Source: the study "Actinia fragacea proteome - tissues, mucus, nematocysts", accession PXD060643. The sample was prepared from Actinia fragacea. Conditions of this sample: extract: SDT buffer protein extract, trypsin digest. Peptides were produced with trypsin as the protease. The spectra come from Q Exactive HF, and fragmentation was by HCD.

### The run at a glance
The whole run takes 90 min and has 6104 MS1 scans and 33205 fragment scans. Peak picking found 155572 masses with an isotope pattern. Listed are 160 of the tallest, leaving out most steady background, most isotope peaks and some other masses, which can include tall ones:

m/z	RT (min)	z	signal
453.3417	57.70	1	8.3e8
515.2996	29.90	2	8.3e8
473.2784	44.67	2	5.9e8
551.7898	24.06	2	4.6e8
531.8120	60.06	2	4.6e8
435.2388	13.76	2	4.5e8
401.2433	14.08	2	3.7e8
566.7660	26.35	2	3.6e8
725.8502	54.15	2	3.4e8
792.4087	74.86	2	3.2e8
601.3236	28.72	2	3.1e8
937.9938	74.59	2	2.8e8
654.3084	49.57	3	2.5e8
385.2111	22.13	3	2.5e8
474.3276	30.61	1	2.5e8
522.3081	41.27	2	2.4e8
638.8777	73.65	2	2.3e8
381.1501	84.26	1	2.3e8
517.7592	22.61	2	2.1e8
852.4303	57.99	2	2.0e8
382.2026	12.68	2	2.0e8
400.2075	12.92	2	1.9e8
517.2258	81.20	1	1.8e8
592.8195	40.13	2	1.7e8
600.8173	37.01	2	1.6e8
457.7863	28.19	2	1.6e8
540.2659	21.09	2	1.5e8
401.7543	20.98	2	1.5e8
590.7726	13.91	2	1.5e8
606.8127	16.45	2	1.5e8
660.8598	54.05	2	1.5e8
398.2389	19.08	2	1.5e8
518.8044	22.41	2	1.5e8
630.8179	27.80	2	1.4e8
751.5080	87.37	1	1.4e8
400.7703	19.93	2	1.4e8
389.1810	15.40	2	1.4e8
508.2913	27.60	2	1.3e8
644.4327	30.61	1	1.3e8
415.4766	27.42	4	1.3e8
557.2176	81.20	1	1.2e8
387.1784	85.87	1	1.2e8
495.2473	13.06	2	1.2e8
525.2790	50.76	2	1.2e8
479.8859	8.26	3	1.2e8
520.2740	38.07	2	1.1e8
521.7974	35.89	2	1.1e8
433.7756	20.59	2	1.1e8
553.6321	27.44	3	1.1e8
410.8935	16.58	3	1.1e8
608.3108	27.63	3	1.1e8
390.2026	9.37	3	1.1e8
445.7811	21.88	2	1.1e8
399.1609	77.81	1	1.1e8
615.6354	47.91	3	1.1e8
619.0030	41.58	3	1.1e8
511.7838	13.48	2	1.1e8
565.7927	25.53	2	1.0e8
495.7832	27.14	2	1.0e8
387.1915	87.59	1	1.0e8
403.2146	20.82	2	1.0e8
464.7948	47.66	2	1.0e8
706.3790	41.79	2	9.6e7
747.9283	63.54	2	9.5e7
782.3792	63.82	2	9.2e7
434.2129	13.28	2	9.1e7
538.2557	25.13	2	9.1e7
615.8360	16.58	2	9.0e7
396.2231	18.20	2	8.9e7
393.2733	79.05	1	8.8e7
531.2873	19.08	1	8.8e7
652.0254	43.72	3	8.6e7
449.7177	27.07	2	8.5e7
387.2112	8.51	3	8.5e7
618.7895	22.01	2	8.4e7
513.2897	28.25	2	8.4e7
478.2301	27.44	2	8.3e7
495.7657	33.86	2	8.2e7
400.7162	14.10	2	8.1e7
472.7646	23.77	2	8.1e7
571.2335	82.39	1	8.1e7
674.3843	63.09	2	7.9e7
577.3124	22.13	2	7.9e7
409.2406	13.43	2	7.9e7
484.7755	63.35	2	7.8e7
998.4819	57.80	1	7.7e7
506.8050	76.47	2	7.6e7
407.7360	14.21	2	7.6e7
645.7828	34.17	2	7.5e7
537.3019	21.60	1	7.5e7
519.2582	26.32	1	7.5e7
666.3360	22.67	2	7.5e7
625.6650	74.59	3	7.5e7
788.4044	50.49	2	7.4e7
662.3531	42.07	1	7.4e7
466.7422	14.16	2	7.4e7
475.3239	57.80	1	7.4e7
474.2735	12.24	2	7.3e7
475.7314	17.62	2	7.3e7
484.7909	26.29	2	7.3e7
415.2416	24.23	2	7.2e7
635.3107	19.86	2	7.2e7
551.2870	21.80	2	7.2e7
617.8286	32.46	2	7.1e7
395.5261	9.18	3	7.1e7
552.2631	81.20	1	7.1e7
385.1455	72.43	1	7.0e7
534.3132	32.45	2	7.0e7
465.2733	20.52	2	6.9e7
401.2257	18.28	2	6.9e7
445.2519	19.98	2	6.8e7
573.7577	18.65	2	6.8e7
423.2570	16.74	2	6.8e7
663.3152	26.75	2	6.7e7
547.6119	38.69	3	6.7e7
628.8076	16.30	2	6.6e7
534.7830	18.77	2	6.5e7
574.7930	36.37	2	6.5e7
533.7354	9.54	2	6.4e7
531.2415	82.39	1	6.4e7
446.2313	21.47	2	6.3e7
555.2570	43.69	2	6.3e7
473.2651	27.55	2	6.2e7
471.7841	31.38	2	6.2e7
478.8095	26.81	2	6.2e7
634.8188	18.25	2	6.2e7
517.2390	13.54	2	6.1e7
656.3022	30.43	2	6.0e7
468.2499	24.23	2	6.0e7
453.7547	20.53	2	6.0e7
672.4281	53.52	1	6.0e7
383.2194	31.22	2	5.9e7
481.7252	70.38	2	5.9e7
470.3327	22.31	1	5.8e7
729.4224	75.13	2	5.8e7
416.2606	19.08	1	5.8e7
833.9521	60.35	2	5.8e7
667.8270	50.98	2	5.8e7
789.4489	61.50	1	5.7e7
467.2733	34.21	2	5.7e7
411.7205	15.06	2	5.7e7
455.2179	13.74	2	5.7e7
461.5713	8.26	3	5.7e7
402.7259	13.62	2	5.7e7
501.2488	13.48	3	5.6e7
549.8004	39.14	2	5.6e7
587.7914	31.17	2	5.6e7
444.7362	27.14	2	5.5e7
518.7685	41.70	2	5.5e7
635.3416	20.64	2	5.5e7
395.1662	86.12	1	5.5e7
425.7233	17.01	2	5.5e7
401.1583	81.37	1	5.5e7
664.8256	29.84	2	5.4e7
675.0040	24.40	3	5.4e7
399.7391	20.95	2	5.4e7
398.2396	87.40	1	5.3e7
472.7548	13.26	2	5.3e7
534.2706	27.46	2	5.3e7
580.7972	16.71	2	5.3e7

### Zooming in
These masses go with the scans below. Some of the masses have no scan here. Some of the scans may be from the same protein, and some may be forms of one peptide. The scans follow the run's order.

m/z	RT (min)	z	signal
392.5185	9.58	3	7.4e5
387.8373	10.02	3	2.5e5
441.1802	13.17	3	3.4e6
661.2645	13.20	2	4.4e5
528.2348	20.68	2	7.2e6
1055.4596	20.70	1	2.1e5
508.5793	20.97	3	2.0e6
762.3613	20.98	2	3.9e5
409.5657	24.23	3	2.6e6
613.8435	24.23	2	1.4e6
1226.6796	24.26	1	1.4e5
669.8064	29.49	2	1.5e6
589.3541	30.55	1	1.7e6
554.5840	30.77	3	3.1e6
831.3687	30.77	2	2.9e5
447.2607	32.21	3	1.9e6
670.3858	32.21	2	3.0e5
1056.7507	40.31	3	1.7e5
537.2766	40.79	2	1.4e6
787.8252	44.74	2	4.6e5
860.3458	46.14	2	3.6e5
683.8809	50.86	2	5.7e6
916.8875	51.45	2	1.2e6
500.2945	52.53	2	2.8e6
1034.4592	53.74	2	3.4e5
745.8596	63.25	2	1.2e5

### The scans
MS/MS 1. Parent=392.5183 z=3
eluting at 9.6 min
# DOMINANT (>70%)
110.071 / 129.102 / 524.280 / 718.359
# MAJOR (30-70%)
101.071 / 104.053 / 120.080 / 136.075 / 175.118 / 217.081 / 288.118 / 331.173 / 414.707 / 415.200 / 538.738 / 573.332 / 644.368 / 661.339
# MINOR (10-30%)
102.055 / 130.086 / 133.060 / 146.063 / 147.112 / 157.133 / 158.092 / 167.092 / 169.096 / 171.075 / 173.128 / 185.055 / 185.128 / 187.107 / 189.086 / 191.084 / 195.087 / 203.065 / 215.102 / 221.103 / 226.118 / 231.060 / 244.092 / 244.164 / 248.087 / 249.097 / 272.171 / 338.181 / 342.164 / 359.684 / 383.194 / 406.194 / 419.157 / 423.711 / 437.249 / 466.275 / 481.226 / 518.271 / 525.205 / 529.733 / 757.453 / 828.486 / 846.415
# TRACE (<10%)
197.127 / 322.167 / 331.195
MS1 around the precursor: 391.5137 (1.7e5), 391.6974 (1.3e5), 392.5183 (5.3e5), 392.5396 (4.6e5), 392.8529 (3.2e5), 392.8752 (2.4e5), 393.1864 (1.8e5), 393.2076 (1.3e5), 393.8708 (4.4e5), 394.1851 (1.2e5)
Candidate: VDDQGHSVYR
Probability correct: 0.99
From: DNA replication licensing factor MCM2 (LOC116307557, A0A6P8J2B7, Actinia tenebrosa)
Matched peaks:
175.118	y1
338.181	y2
437.249	y3
524.280	y4
661.339	y5
331.173	y5^2
718.359	y6
359.684	y6^2
846.415	y7
423.711	y7^2
481.226	y8^2
538.738	y9^2
215.102	b2
158.092	y1-17
322.167	y5-18^2
414.707	y7-18^2
415.200	y7-17^2
529.733	y9-18^2
187.107	a2
167.092	int GH-28
195.087	int GH
203.065	int DD-28
231.060	int DD
244.092	int DQ
101.071	Q immonium
110.071	H immonium
136.075	Y immonium

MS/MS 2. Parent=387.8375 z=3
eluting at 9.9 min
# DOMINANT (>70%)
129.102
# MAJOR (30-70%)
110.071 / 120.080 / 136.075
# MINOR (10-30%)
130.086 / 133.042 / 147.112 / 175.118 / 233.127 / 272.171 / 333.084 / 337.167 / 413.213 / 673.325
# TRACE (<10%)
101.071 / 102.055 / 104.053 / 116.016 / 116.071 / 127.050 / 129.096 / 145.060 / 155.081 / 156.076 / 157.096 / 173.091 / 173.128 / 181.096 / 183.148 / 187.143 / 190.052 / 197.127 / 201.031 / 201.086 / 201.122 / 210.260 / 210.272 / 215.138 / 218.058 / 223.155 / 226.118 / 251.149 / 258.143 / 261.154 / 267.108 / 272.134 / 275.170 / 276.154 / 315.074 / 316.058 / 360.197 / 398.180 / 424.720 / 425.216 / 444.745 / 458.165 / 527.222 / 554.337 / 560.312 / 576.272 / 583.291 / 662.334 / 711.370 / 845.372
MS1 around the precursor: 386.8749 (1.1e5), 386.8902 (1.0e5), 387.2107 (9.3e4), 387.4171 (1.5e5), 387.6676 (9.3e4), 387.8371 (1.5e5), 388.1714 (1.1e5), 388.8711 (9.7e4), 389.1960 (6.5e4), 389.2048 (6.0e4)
Candidate: GVC(cam)GDPYHEK
Probability correct: 0.99
From: Uncharacterized protein LOC116290838 (LOC116290838, A0A6P8HMD9, Actinia tenebrosa)
Matched peaks:
147.112	y1
276.154	y2
413.213	y3
576.272	y4
673.325	y5
337.167	y5^2
845.372	y7
157.096	b2
130.086	y1-17
258.143	y2-18
129.102	a2
218.058	int C(cam)G
267.108	int HE
333.084	int C(cam)GD
398.180	int PYH
527.222	int PYHE
102.055	E immonium
110.071	H immonium
133.042	C(cam) immonium
136.075	Y immonium

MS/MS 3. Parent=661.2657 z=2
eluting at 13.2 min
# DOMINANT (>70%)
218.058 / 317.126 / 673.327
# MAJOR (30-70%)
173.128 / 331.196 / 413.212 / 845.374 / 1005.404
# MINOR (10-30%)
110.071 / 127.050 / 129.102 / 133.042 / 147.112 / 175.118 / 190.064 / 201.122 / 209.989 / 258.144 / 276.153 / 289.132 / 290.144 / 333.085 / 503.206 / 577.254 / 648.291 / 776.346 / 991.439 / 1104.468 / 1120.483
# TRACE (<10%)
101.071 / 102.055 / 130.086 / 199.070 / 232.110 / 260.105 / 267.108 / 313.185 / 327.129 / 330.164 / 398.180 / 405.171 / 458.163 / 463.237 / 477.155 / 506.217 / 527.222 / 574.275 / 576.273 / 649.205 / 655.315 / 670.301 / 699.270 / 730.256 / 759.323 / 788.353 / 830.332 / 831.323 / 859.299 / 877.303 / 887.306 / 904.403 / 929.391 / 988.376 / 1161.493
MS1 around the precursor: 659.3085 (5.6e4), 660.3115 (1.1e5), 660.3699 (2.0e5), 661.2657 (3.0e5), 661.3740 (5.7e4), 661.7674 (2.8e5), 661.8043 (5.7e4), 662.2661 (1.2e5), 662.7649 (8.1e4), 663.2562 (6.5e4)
Against scan 2, this peptide measures about 160.03 Da heavier. The peaks in common include that scan's y1, y2, y3, y4, y5 and y7. Moved by the same mass: that scan's b2 to 317.126 (b3 here).
Candidate: C(cam)GVC(cam)GDPYHEK
Probability correct: 0.99
From: Uncharacterized protein LOC116290838 (LOC116290838, A0A6P8HMD9, Actinia tenebrosa)
Matched peaks:
147.112	y1
276.153	y2
413.212	y3
576.273	y4
673.327	y5
788.353	y6
845.374	y7
1005.404	y8
503.206	y8^2
1104.468	y9
1161.493	y10
218.058	b2
317.126	b3
477.155	b4
649.205	b6
129.102	y1-18
130.086	y1-17
258.144	y2-18
655.315	y5-18
988.376	y8-17
133.042	a1
190.064	a2
289.132	a3
232.110	int VC(cam)-28
260.105	int VC(cam)
267.108	int HE
333.085	int C(cam)GD
398.180	int PYH
527.222	int PYHE
102.055	E immonium
110.071	H immonium

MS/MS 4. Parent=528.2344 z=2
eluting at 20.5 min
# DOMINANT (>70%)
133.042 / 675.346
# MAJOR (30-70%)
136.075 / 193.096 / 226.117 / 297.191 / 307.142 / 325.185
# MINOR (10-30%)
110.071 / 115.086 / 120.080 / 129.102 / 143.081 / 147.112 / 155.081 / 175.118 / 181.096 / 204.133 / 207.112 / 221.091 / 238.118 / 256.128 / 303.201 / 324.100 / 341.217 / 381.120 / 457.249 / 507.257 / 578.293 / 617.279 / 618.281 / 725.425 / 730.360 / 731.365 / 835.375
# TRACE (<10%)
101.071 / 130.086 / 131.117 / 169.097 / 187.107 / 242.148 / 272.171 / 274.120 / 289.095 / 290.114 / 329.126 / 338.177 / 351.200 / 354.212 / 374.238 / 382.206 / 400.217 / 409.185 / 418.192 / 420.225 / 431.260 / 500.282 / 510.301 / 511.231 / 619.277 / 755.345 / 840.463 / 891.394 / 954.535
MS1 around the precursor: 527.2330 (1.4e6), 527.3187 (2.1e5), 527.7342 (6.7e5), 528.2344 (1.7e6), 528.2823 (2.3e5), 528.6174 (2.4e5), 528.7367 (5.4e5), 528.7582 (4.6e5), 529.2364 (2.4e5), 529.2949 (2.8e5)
Candidate: GYC(cam)PASIC(cam)K
Probability correct: 0.99
From: Uncharacterized protein LOC116290838 (LOC116290838, A0A6P8HMD9, Actinia tenebrosa)
Matched peaks:
147.112	y1
307.142	y2
420.225	y3
507.257	y4
578.293	y5
675.346	y6
338.177	y6^2
835.375	y7
418.192	y7^2
221.091	b2
381.120	b3
129.102	y1-18
130.086	y1-17
290.114	y2-17
409.185	y7-18^2
193.096	a2
238.118	int PAS-18
256.128	int PAS
329.126	int C(cam)PA
133.042	C(cam) immonium
136.075	Y immonium

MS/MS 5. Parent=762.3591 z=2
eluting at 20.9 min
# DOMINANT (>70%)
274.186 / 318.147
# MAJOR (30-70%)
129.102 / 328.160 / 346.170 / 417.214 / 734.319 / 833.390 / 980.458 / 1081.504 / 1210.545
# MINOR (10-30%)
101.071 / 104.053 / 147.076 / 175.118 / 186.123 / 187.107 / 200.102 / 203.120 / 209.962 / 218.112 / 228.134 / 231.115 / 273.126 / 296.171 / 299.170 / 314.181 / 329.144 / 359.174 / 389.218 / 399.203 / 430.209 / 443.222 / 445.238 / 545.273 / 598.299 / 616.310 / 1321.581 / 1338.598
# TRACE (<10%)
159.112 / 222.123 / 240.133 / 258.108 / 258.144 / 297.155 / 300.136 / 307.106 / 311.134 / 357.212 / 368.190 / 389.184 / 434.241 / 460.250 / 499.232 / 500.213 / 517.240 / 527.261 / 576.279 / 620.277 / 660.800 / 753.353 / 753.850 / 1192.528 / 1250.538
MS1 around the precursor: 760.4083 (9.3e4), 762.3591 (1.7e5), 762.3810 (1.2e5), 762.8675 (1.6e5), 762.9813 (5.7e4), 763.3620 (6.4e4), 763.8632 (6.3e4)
Candidate: GKQETFVNC(cam)ADVR
Probability correct: 0.90
From: Uncharacterized protein LOC116290838 (LOC116290838, A0A6P8HMD9, Actinia tenebrosa)
Matched peaks:
175.118	y1
274.186	y2
460.250	y4
620.277	y5
734.319	y6
833.390	y7
980.458	y8
1081.504	y9
1210.545	y10
1338.598	y11
186.123	b2
314.181	b3
443.222	b4
346.170	b6^2
1250.538	b11
1192.528	y10-18
1321.581	y11-17
660.800	y11-18^2
296.171	b3-18
297.155	b3-17
753.353	parent-18^2
753.850	parent-17^2
258.108	int QE
101.071	Q immonium

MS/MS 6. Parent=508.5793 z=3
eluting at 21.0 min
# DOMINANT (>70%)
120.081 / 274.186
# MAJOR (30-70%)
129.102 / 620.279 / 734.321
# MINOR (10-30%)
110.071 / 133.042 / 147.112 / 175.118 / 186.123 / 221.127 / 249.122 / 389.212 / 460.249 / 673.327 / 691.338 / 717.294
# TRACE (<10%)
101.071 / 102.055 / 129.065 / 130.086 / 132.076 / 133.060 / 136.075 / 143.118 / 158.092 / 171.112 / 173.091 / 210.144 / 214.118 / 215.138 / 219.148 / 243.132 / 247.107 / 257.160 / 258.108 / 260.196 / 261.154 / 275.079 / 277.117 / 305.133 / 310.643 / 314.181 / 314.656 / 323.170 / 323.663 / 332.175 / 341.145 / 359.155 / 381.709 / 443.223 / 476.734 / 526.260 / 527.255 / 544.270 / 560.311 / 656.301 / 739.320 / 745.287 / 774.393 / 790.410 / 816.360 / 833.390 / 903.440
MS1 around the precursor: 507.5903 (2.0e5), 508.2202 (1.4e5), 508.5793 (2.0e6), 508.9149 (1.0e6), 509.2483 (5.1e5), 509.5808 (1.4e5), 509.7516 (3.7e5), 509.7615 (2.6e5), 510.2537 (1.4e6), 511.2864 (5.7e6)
Same neutral mass as scan 5, at another charge and at about the same time. Recurring here: that scan's b3, b4, y1, y2, y4, y5, y6 and y7.
Candidate: GKQETFVNC(cam)ADVR
Probability correct: 0.99
From: Uncharacterized protein LOC116290838 (LOC116290838, A0A6P8HMD9, Actinia tenebrosa)
Matched peaks:
175.118	y1
274.186	y2
389.212	y3
460.249	y4
620.279	y5
310.643	y5^2
734.321	y6
833.390	y7
186.123	b2
314.181	b3
443.223	b4
544.270	b5
691.338	b6
790.410	b7
158.092	y1-17
257.160	y2-17
717.294	y6-17
359.155	y6-17^2
816.360	y7-17
526.260	b5-18
673.327	b6-18
214.118	int VN
221.127	int TF-28
249.122	int TF
258.108	int QE
275.079	int NC(cam)
101.071	Q immonium
102.055	E immonium
120.081	F immonium
133.042	C(cam) immonium

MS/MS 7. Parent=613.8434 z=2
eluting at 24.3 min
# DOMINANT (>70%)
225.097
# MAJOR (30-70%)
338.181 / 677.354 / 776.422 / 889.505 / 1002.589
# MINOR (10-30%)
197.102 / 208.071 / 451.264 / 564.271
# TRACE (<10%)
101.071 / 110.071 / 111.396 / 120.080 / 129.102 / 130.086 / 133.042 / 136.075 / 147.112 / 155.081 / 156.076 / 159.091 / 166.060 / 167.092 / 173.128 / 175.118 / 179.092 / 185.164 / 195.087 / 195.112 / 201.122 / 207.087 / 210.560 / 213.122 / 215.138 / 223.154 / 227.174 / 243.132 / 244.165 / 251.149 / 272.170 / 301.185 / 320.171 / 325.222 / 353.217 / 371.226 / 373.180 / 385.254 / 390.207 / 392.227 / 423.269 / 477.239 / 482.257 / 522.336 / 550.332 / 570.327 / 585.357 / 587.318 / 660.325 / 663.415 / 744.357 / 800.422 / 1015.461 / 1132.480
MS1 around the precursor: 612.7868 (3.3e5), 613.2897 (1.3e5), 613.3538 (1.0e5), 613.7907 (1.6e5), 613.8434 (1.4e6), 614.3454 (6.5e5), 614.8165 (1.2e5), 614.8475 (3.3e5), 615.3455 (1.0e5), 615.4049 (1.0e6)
Candidate: SHLLVLSSGGTR
Probability correct: 0.99
From: Uncharacterized protein LOC116290838 (LOC116290838, A0A6P8HMD9, Actinia tenebrosa)
Matched peaks:
175.118	y1
390.207	y4
477.239	y5
564.271	y6
677.354	y7
776.422	y8
889.505	y9
1002.589	y10
570.327	y11^2
225.097	b2
338.181	b3
451.264	b4
550.332	b5
663.415	b6
373.180	y4-17
660.325	y7-17
207.087	b2-18
320.171	b3-18
197.102	a2
423.269	a4
522.336	a5
173.128	int LS-28
201.122	int LS
223.154	int HL-28
227.174	int LL
251.149	int HL
110.071	H immonium

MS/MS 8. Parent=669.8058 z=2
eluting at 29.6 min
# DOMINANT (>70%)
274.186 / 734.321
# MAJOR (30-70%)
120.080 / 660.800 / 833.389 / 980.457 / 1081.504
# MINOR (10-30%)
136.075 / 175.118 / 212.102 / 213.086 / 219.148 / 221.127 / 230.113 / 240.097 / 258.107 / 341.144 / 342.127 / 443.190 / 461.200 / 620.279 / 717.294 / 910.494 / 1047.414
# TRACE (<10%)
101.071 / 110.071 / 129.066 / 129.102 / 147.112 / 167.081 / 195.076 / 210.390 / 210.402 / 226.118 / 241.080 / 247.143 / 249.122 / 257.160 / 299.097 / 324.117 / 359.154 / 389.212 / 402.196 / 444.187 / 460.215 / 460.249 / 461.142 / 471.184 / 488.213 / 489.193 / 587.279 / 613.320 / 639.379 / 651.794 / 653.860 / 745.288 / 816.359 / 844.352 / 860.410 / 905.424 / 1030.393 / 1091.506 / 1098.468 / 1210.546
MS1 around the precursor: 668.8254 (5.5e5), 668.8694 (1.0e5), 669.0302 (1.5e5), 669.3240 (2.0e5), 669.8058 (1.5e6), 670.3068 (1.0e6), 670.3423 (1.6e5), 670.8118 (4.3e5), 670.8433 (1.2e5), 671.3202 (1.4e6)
Compared with scan 5, this peptide measures about 185.11 Da lighter. Recurring here: scan 5's y2, y4, y5, y6, y7, y8, y9 and y10.
Candidate: QETFVNC(cam)ADVR
Probability correct: 0.99
From: Uncharacterized protein LOC116290838 (LOC116290838, A0A6P8HMD9, Actinia tenebrosa)
Matched peaks:
175.118	y1
274.186	y2
389.212	y3
460.249	y4
620.279	y5
734.321	y6
833.389	y7
980.457	y8
1081.504	y9
1210.546	y10
258.107	b2
359.154	b3
257.160	y2-17
717.294	y6-17
816.359	y7-17
240.097	b2-18
241.080	b2-17
341.144	b3-18
342.127	b3-17
488.213	b4-18
489.193	b4-17
587.279	b5-18
1047.414	b9-18
101.071	a1
230.113	a2
660.800	parent-18^2
219.148	int FV-28
221.127	int TF-28
247.143	int FV
249.122	int TF
461.142	int NC(cam)AD
120.080	F immonium

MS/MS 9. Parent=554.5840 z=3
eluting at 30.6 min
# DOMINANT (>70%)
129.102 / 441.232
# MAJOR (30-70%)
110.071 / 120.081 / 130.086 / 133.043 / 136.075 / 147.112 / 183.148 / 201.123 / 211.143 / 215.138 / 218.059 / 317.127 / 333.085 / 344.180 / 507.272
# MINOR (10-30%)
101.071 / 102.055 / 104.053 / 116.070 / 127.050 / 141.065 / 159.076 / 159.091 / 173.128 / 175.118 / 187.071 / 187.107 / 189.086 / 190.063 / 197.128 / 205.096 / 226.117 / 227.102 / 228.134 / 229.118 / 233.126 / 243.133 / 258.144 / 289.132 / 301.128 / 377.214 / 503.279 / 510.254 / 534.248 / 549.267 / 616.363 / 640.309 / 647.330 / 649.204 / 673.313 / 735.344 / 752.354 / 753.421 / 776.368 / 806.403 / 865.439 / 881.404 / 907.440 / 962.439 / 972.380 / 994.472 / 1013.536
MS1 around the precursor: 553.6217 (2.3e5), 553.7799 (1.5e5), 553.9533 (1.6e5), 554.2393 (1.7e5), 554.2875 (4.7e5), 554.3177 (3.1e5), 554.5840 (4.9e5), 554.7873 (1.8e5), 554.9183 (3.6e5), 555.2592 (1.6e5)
Candidate: C(cam)GVC(cam)GDPYHLEVQK
Probability correct: 0.99
From: Uncharacterized protein LOC116290838 (LOC116290838, A0A6P8HMD9, Actinia tenebrosa)
Matched peaks:
147.112	y1
503.279	y4
616.363	y5
753.421	y6
377.214	y6^2
1013.536	y8
507.272	y8^2
673.313	y11^2
218.059	b2
317.127	b3
649.204	b6
129.102	y1-18
130.086	y1-17
258.144	y2-17
133.043	a1
190.063	a2
289.132	a3
333.085	int C(cam)GD
640.309	int PYHLE
101.071	Q immonium
102.055	E immonium
110.071	H immonium
136.075	Y immonium

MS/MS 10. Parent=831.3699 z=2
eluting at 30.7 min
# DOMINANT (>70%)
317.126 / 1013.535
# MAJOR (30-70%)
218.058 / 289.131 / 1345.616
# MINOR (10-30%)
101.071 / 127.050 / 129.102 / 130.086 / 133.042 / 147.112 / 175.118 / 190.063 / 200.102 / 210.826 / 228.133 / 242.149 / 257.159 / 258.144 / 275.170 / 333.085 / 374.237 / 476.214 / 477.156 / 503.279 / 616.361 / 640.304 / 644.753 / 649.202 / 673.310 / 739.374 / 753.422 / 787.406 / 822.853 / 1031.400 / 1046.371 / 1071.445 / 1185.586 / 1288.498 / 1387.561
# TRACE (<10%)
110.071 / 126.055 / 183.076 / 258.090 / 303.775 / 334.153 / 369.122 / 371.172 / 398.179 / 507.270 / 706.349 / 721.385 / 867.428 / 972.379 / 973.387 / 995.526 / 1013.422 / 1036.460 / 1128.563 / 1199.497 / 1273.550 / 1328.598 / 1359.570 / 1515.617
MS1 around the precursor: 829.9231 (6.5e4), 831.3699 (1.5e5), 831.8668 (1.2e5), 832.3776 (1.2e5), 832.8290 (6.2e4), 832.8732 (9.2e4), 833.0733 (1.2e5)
The same neutral mass as scan 9, in a different charge state and at about the same time. Recurring here: that scan's b6, y1, y4, y5, y6, y8, y8^2 and y11^2.
Candidate: C(cam)GVC(cam)GDPYHLEVQK
Probability correct: 0.99
From: Uncharacterized protein LOC116290838 (LOC116290838, A0A6P8HMD9, Actinia tenebrosa)
Matched peaks:
147.112	y1
275.170	y2
374.237	y3
503.279	y4
616.361	y5
753.422	y6
1013.535	y8
507.270	y8^2
1128.563	y9
1185.586	y10
1345.616	y11
673.310	y11^2
218.058	b2
317.126	b3
477.156	b4
649.202	b6
1046.371	b9
1288.498	b11
644.753	b11^2
1387.561	b12
1515.617	b13
129.102	y1-18
130.086	y1-17
257.159	y2-18
258.144	y2-17
995.526	y8-18
1328.598	y11-17
133.042	a1
190.063	a2
289.131	a3
1359.570	a12
822.853	parent-17^2
228.133	int VQ
333.085	int C(cam)GD
398.179	int PYH
640.304	int PYHLE
739.374	int PYHLEV
101.071	Q immonium
110.071	H immonium

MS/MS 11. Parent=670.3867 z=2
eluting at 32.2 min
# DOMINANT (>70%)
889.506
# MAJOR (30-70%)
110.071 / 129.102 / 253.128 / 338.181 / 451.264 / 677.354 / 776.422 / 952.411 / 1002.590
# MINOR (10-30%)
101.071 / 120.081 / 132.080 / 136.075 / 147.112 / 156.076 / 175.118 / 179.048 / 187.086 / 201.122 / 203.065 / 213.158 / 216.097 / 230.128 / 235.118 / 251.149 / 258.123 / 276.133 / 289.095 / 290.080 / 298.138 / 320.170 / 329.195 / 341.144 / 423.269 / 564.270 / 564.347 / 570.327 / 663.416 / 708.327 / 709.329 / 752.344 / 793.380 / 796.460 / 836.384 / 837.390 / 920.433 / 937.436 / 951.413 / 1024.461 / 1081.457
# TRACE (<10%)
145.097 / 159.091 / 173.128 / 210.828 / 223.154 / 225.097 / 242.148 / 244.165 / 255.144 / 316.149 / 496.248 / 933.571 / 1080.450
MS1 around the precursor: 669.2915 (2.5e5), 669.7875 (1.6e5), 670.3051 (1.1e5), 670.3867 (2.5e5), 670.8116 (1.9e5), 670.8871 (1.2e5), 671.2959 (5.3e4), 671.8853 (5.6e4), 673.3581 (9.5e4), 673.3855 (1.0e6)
Relative to scan 7, the neutral mass is about 113.09 Da heavier. Recurring here: scan 7's y1, y6, y7, y8, y9, y10 and y11^2. Moved by the same mass: that scan's b2 to 338.181 (b3 here), b3 to 451.264 (b4 here), b4 to 564.347 (b5 here), b5 to 663.416 (b6 here).
Candidate: LSHLLVLSSGGTR
Probability correct: 0.99
From: Uncharacterized protein LOC116290838 (LOC116290838, A0A6P8HMD9, Actinia tenebrosa)
Matched peaks:
175.118	y1
564.270	y6
677.354	y7
776.422	y8
889.506	y9
1002.590	y10
570.327	y11^2
201.122	b2
338.181	b3
451.264	b4
564.347	b5
663.416	b6
320.170	b3-18
173.128	a2
423.269	a4
213.158	int LV
216.097	int GGT
223.154	int HL-28
225.097	int SH
251.149	int HL
110.071	H immonium

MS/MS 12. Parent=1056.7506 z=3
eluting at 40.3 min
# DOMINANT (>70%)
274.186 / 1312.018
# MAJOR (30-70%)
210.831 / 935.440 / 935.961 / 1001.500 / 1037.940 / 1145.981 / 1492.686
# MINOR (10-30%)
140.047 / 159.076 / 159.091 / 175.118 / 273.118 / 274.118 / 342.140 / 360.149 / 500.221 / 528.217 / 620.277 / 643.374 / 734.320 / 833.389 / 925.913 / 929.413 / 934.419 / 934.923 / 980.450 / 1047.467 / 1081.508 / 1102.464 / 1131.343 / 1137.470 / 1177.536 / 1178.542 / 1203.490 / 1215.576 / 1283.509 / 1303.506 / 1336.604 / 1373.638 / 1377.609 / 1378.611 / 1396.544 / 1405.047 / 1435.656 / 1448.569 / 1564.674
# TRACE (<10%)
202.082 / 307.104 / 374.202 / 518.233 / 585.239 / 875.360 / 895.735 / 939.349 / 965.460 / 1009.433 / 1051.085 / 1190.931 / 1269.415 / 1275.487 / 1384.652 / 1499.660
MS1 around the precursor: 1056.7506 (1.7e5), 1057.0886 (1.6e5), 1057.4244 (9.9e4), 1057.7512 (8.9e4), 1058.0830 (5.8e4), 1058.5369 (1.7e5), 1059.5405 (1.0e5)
Candidate: unidentified

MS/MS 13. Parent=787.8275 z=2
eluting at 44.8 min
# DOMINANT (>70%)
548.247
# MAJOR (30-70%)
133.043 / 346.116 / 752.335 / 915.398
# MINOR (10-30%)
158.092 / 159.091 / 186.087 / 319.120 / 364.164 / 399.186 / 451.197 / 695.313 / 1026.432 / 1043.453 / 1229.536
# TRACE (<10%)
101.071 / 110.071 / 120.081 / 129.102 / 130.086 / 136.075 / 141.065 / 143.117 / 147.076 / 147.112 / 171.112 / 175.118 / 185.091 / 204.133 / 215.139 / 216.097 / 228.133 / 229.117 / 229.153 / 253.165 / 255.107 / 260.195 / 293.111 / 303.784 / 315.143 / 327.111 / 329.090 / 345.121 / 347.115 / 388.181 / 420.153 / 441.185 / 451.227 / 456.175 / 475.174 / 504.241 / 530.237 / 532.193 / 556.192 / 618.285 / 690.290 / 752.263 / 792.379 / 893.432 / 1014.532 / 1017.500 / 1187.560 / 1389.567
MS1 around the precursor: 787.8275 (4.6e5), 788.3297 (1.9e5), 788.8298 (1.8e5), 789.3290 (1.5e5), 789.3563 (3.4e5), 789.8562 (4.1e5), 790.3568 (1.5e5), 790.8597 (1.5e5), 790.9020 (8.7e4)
Candidate: NAC(cam)WQYGFPSC(cam)GK
Probability correct: 0.99
From: Uncharacterized protein LOC116290838 (LOC116290838, A0A6P8HMD9, Actinia tenebrosa)
Matched peaks:
147.112	y1
204.133	y2
364.164	y3
451.197	y4
548.247	y5
695.313	y6
752.335	y7
915.398	y8
1043.453	y9
1229.536	y10
1389.567	y11
186.087	b2
346.116	b3
532.193	b4
129.102	y1-18
130.086	y1-17
530.237	y5-18
1026.432	y9-17
329.090	b3-17
158.092	a2
185.091	int PS
315.143	int WQ
319.120	int C(cam)W-28
327.111	int PSC(cam)-18
345.121	int PSC(cam)
347.115	int C(cam)W
475.174	int C(cam)WQ
101.071	Q immonium
120.081	F immonium
133.043	C(cam) immonium
136.075	Y immonium
159.091	W immonium

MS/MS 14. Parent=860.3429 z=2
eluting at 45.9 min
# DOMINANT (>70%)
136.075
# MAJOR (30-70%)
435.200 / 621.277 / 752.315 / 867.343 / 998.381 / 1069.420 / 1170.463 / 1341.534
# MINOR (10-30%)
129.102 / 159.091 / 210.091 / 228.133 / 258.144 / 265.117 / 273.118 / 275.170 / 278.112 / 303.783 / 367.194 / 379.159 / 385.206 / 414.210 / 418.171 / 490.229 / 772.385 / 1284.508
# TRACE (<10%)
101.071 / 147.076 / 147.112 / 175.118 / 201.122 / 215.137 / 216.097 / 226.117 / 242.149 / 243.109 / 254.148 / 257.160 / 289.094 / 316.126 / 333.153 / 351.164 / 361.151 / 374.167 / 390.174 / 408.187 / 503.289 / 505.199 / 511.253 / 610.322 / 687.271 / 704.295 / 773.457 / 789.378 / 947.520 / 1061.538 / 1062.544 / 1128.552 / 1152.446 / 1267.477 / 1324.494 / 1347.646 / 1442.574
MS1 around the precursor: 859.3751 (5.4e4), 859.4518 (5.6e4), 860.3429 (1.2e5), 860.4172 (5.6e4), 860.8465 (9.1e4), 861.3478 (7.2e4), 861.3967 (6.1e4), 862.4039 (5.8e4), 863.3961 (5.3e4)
Candidate: GGYTGNTAMDMWC(cam)QK
Probability correct: 0.99
From: Uncharacterized protein LOC116290838 (LOC116290838, A0A6P8HMD9, Actinia tenebrosa)
Matched peaks:
147.112	y1
275.170	y2
435.200	y3
621.277	y4
752.315	y5
867.343	y6
998.381	y7
1069.420	y8
1170.463	y9
1284.508	y10
1341.534	y11
1442.574	y12
278.112	b3
379.159	b4
129.102	y1-18
257.160	y2-18
258.144	y2-17
1152.446	y9-18
1324.494	y11-17
361.151	b4-18
418.171	b5-18
704.295	b8-18
1267.477	b12-18
351.164	a4
216.097	int NT
265.117	int YT
273.118	int TGN
289.094	int C(cam)Q
374.167	int TGNT
101.071	Q immonium
136.075	Y immonium
159.091	W immonium

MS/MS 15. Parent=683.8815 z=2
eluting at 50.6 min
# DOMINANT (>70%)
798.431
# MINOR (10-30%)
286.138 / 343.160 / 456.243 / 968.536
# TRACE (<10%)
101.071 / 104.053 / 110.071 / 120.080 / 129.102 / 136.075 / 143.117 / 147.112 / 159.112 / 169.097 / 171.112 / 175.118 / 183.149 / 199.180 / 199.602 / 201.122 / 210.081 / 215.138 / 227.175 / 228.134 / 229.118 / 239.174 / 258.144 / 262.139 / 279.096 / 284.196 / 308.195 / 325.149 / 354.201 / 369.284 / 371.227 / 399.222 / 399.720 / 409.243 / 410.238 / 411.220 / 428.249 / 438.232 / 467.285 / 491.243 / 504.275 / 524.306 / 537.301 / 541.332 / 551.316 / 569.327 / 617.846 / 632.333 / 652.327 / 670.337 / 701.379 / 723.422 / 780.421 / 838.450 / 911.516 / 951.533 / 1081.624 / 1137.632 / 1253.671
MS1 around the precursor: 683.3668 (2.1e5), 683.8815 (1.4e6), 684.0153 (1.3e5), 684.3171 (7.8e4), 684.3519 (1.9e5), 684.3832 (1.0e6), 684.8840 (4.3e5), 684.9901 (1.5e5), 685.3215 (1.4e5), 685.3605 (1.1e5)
Candidate: IGDIGIPPITQDK
Probability correct: 0.99
From: Uncharacterized protein LOC116290838 (LOC116290838, A0A6P8HMD9, Actinia tenebrosa)
Matched peaks:
147.112	y1
262.139	y2
491.243	y4
701.379	y6
798.431	y7
399.720	y7^2
911.516	y8
968.536	y9
1081.624	y10
1253.671	y12
171.112	b2
286.138	b3
399.222	b4
456.243	b5
569.327	b6
129.102	y1-18
780.421	y7-18
438.232	b5-18
551.316	b6-18
143.117	a2
258.144	a3
371.227	a4
428.249	a5
541.332	a6
201.122	int DI-28
215.138	int IT
229.118	int DI
284.196	int IGI
308.195	int IPP
343.160	int GDIG
409.243	int PPIT
537.301	int PPITQ
652.327	int PPITQD
101.071	Q immonium

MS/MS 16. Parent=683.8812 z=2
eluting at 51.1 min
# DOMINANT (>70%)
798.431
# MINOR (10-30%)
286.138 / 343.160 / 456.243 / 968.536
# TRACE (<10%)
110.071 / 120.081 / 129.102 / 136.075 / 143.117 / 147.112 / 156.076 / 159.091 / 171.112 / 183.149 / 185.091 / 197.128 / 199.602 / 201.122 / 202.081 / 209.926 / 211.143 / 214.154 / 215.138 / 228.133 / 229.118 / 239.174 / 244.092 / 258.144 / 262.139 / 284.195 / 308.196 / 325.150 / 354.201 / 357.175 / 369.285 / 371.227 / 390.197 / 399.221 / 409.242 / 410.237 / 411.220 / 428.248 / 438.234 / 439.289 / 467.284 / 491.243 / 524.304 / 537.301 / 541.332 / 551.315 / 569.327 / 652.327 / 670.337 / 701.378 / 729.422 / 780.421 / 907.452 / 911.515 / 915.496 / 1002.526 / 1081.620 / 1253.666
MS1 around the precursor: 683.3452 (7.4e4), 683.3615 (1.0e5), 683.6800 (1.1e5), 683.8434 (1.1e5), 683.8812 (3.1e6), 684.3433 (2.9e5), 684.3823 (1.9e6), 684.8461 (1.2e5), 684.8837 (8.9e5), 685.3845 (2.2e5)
Same precursor as scan 15. Recurring here: scan 15's y2, y4, y6, y7, y8, y9, y10 and y12.
Candidate: IGDIGIPPITQDK
Probability correct: 0.99
From: Uncharacterized protein LOC116290838 (LOC116290838, A0A6P8HMD9, Actinia tenebrosa)
Matched peaks:
147.112	y1
262.139	y2
390.197	y3
491.243	y4
701.378	y6
798.431	y7
911.515	y8
968.536	y9
1081.620	y10
1253.666	y12
171.112	b2
286.138	b3
399.221	b4
456.243	b5
569.327	b6
129.102	y1-18
780.421	y7-18
438.234	b5-18
551.315	b6-18
143.117	a2
258.144	a3
371.227	a4
428.248	a5
541.332	a6
183.149	int IP-28
197.128	int IT-18
201.122	int DI-28
211.143	int IP
215.138	int IT
229.118	int DI
244.092	int QD
284.195	int IGI
308.196	int IPP
343.160	int GDIG
409.242	int PPIT
537.301	int PPITQ
652.327	int PPITQD

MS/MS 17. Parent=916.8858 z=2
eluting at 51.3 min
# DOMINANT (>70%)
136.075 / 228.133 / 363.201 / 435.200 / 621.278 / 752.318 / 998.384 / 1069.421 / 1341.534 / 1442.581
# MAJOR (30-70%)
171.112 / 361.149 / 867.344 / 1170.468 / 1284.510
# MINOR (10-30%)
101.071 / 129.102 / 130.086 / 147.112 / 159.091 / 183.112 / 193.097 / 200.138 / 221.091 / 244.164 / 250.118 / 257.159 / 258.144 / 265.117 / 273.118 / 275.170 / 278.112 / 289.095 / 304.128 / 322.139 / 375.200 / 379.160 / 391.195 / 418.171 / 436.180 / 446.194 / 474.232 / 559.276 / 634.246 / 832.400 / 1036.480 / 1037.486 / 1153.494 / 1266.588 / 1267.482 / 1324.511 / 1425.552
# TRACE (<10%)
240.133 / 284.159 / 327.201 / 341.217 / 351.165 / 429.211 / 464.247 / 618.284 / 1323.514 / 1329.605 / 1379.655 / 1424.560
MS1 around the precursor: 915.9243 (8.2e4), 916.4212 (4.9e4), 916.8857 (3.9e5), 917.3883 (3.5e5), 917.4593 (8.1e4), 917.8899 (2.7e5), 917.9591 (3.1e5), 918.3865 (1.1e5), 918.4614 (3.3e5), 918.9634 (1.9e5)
Against scan 14, this peptide measures about 113.09 Da heavier. The peaks in common include scan 14's y5, y6, y7, y8, y9, y10, y11 and y12. Shifted by that mass: scan 14's b3 to 391.195 (b4 here).
Candidate: IGGYTGNTAMDMWC(cam)QK
Probability correct: 0.99
From: Uncharacterized protein LOC116290838 (LOC116290838, A0A6P8HMD9, Actinia tenebrosa)
Matched peaks:
147.112	y1
275.170	y2
435.200	y3
621.278	y4
752.318	y5
867.344	y6
998.384	y7
1069.421	y8
1170.468	y9
1284.510	y10
1341.534	y11
1442.581	y12
171.112	b2
228.133	b3
391.195	b4
129.102	y1-18
130.086	y1-17
257.159	y2-18
258.144	y2-17
418.171	y3-17
1267.482	y10-17
634.246	y10-17^2
1323.514	y11-18
1324.511	y11-17
1424.560	y12-18
1425.552	y12-17
474.232	b5-18
200.138	a3
363.201	a4
193.097	int GY-28
221.091	int GY
265.117	int YT
273.118	int TGN
278.112	int GGY
289.095	int C(cam)Q
304.128	int GYT-18
322.139	int GYT
379.160	int GGYT
436.180	int YTGN
101.071	Q immonium
136.075	Y immonium
159.091	W immonium

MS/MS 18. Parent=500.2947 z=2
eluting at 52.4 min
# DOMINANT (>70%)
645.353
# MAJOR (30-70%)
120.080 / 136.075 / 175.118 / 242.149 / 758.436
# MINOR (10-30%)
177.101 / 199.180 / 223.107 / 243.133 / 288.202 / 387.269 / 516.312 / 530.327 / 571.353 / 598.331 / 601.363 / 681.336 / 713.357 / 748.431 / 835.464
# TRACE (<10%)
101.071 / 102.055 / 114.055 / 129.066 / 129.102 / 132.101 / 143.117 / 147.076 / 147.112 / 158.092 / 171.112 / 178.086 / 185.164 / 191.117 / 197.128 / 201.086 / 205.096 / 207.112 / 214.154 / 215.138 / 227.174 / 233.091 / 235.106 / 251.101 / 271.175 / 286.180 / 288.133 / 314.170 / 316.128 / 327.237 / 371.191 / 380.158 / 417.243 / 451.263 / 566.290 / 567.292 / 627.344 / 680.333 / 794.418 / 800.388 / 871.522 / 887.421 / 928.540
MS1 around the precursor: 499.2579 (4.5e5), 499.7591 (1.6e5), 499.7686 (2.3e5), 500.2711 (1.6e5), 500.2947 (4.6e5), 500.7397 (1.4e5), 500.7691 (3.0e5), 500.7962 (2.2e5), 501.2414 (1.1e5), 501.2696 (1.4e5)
Candidate: QIELDLLR
Probability correct: 0.80
Other contenders: QILELEVR (0.05)
Matched peaks for the first candidate:
175.118	y1
288.202	y2
516.312	y4
758.436	y6
871.522	y7
242.149	b2
371.191	b3
158.092	y1-17
271.175	y2-17
101.071	a1
214.154	a2
102.055	E immonium

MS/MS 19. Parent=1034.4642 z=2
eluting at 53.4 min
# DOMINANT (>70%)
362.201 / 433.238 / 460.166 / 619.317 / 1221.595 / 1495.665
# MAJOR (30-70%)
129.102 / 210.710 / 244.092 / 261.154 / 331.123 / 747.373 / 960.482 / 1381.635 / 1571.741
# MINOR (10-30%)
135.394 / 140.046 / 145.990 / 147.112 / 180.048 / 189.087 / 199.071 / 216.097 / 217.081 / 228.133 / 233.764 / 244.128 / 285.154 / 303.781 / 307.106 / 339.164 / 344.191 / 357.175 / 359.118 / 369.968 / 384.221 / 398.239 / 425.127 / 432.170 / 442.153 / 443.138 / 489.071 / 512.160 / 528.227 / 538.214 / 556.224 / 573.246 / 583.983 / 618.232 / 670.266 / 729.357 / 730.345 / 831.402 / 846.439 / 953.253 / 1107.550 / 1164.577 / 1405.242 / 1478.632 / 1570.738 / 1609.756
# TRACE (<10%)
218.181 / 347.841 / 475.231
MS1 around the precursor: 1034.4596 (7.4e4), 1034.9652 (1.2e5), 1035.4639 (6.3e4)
Candidate: TDNELNC(cam)GGFNVQWATNK
Probability correct: 0.99
From: Uncharacterized protein LOC116290838 (LOC116290838, A0A6P8HMD9, Actinia tenebrosa)
Matched peaks:
147.112	y1
261.154	y2
362.201	y3
433.238	y4
619.317	y5
747.373	y6
846.439	y7
960.482	y8
1107.550	y9
1164.577	y10
1221.595	y11
1381.635	y12
1495.665	y13
217.081	b2
331.123	b3
460.166	b4
573.246	b5
129.102	y1-18
244.128	y2-17
344.191	y3-18
729.357	y6-18
730.345	y6-17
1478.632	y13-17
199.071	b2-18
442.153	b4-18
443.138	b4-17
556.224	b5-17
670.266	b6-17
189.087	a2
432.170	a4
216.097	int TN
228.133	int LN
244.092	int NE
339.164	int NEL-18
357.175	int NEL
359.118	int DNE

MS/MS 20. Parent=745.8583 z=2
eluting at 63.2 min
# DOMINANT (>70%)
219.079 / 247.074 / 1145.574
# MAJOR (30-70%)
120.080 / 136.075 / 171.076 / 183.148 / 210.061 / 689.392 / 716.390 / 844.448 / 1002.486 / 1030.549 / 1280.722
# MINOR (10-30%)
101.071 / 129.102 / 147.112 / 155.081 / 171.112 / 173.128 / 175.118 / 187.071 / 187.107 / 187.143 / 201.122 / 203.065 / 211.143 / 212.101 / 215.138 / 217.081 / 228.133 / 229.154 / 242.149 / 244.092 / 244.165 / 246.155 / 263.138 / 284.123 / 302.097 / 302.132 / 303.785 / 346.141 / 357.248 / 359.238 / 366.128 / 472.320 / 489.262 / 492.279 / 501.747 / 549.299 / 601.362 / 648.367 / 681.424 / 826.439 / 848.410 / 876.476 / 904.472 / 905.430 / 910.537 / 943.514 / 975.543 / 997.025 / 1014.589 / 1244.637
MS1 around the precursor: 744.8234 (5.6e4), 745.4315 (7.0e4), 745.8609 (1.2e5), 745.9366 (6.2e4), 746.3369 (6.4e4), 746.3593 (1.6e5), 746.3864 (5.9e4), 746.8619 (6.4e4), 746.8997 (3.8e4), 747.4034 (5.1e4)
Candidate: DMVDSVQDELLAR
Probability correct: 0.99
From: DNA replication licensing factor MCM2 (LOC116307557, A0A6P8J2B7, Actinia tenebrosa)
Matched peaks:
175.118	y1
246.155	y2
359.238	y3
472.320	y4
601.362	y5
716.390	y6
844.448	y7
943.514	y8
1030.549	y9
1145.574	y10
1244.637	y11
247.074	b2
346.141	b3
826.439	y7-18
219.079	a2
284.123	int VDS-18
302.132	int VDS
101.071	Q immonium

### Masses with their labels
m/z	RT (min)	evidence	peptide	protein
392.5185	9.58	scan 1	VDDQGHSVYR	DNA replication licensing factor MCM2 (A0A6P8J2B7)
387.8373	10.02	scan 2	GVC(cam)GDPYHEK	Uncharacterized protein LOC116290838 (A0A6P8HMD9)
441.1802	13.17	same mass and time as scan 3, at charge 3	C(cam)GVC(cam)GDPYHEK	Uncharacterized protein LOC116290838 (A0A6P8HMD9)
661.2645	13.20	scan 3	C(cam)GVC(cam)GDPYHEK	Uncharacterized protein LOC116290838 (A0A6P8HMD9)
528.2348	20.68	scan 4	GYC(cam)PASIC(cam)K	Uncharacterized protein LOC116290838 (A0A6P8HMD9)
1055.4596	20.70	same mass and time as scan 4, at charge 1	GYC(cam)PASIC(cam)K	Uncharacterized protein LOC116290838 (A0A6P8HMD9)
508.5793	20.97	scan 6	GKQETFVNC(cam)ADVR	Uncharacterized protein LOC116290838 (A0A6P8HMD9)
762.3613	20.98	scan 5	GKQETFVNC(cam)ADVR	Uncharacterized protein LOC116290838 (A0A6P8HMD9)
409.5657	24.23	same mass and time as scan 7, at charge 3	SHLLVLSSGGTR	Uncharacterized protein LOC116290838 (A0A6P8HMD9)
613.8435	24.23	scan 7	SHLLVLSSGGTR	Uncharacterized protein LOC116290838 (A0A6P8HMD9)
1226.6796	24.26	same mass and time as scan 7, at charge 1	SHLLVLSSGGTR	Uncharacterized protein LOC116290838 (A0A6P8HMD9)
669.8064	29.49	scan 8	QETFVNC(cam)ADVR	Uncharacterized protein LOC116290838 (A0A6P8HMD9)
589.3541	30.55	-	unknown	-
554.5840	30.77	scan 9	C(cam)GVC(cam)GDPYHLEVQK	Uncharacterized protein LOC116290838 (A0A6P8HMD9)
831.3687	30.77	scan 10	C(cam)GVC(cam)GDPYHLEVQK	Uncharacterized protein LOC116290838 (A0A6P8HMD9)
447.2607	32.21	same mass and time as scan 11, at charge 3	LSHLLVLSSGGTR	Uncharacterized protein LOC116290838 (A0A6P8HMD9)
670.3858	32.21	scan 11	LSHLLVLSSGGTR	Uncharacterized protein LOC116290838 (A0A6P8HMD9)
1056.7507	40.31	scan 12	unknown	-
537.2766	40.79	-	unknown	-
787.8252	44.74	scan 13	NAC(cam)WQYGFPSC(cam)GK	Uncharacterized protein LOC116290838 (A0A6P8HMD9)
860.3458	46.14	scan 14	GGYTGNTAMDMWC(cam)QK	Uncharacterized protein LOC116290838 (A0A6P8HMD9)
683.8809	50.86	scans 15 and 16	IGDIGIPPITQDK	Uncharacterized protein LOC116290838 (A0A6P8HMD9)
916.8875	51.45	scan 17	IGGYTGNTAMDMWC(cam)QK	Uncharacterized protein LOC116290838 (A0A6P8HMD9)
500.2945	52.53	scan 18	QIELDLLR (uncertain)	-
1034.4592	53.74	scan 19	TDNELNC(cam)GGFNVQWATNK	Uncharacterized protein LOC116290838 (A0A6P8HMD9)
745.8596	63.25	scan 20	DMVDSVQDELLAR	DNA replication licensing factor MCM2 (A0A6P8J2B7)

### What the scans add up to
- Scans 1 and 20: 2 peptides of DNA replication licensing factor MCM2 (LOC116307557, A0A6P8J2B7, Actinia tenebrosa). These scans cover residues 189-198 and 647-659 of its 878 residues.
- Scans 2, 3, 4, 5, 6, 7, 8, 9, 10, 11, 13, 14, 15, 16, 17 and 19: 13 peptides of Uncharacterized protein LOC116290838 (LOC116290838, A0A6P8HMD9, Actinia tenebrosa). These scans cover residues 50-67, 70-80, 198-210, 255-270, 275-283, 332-344, 367-380 and 420-445 of its 576 residues.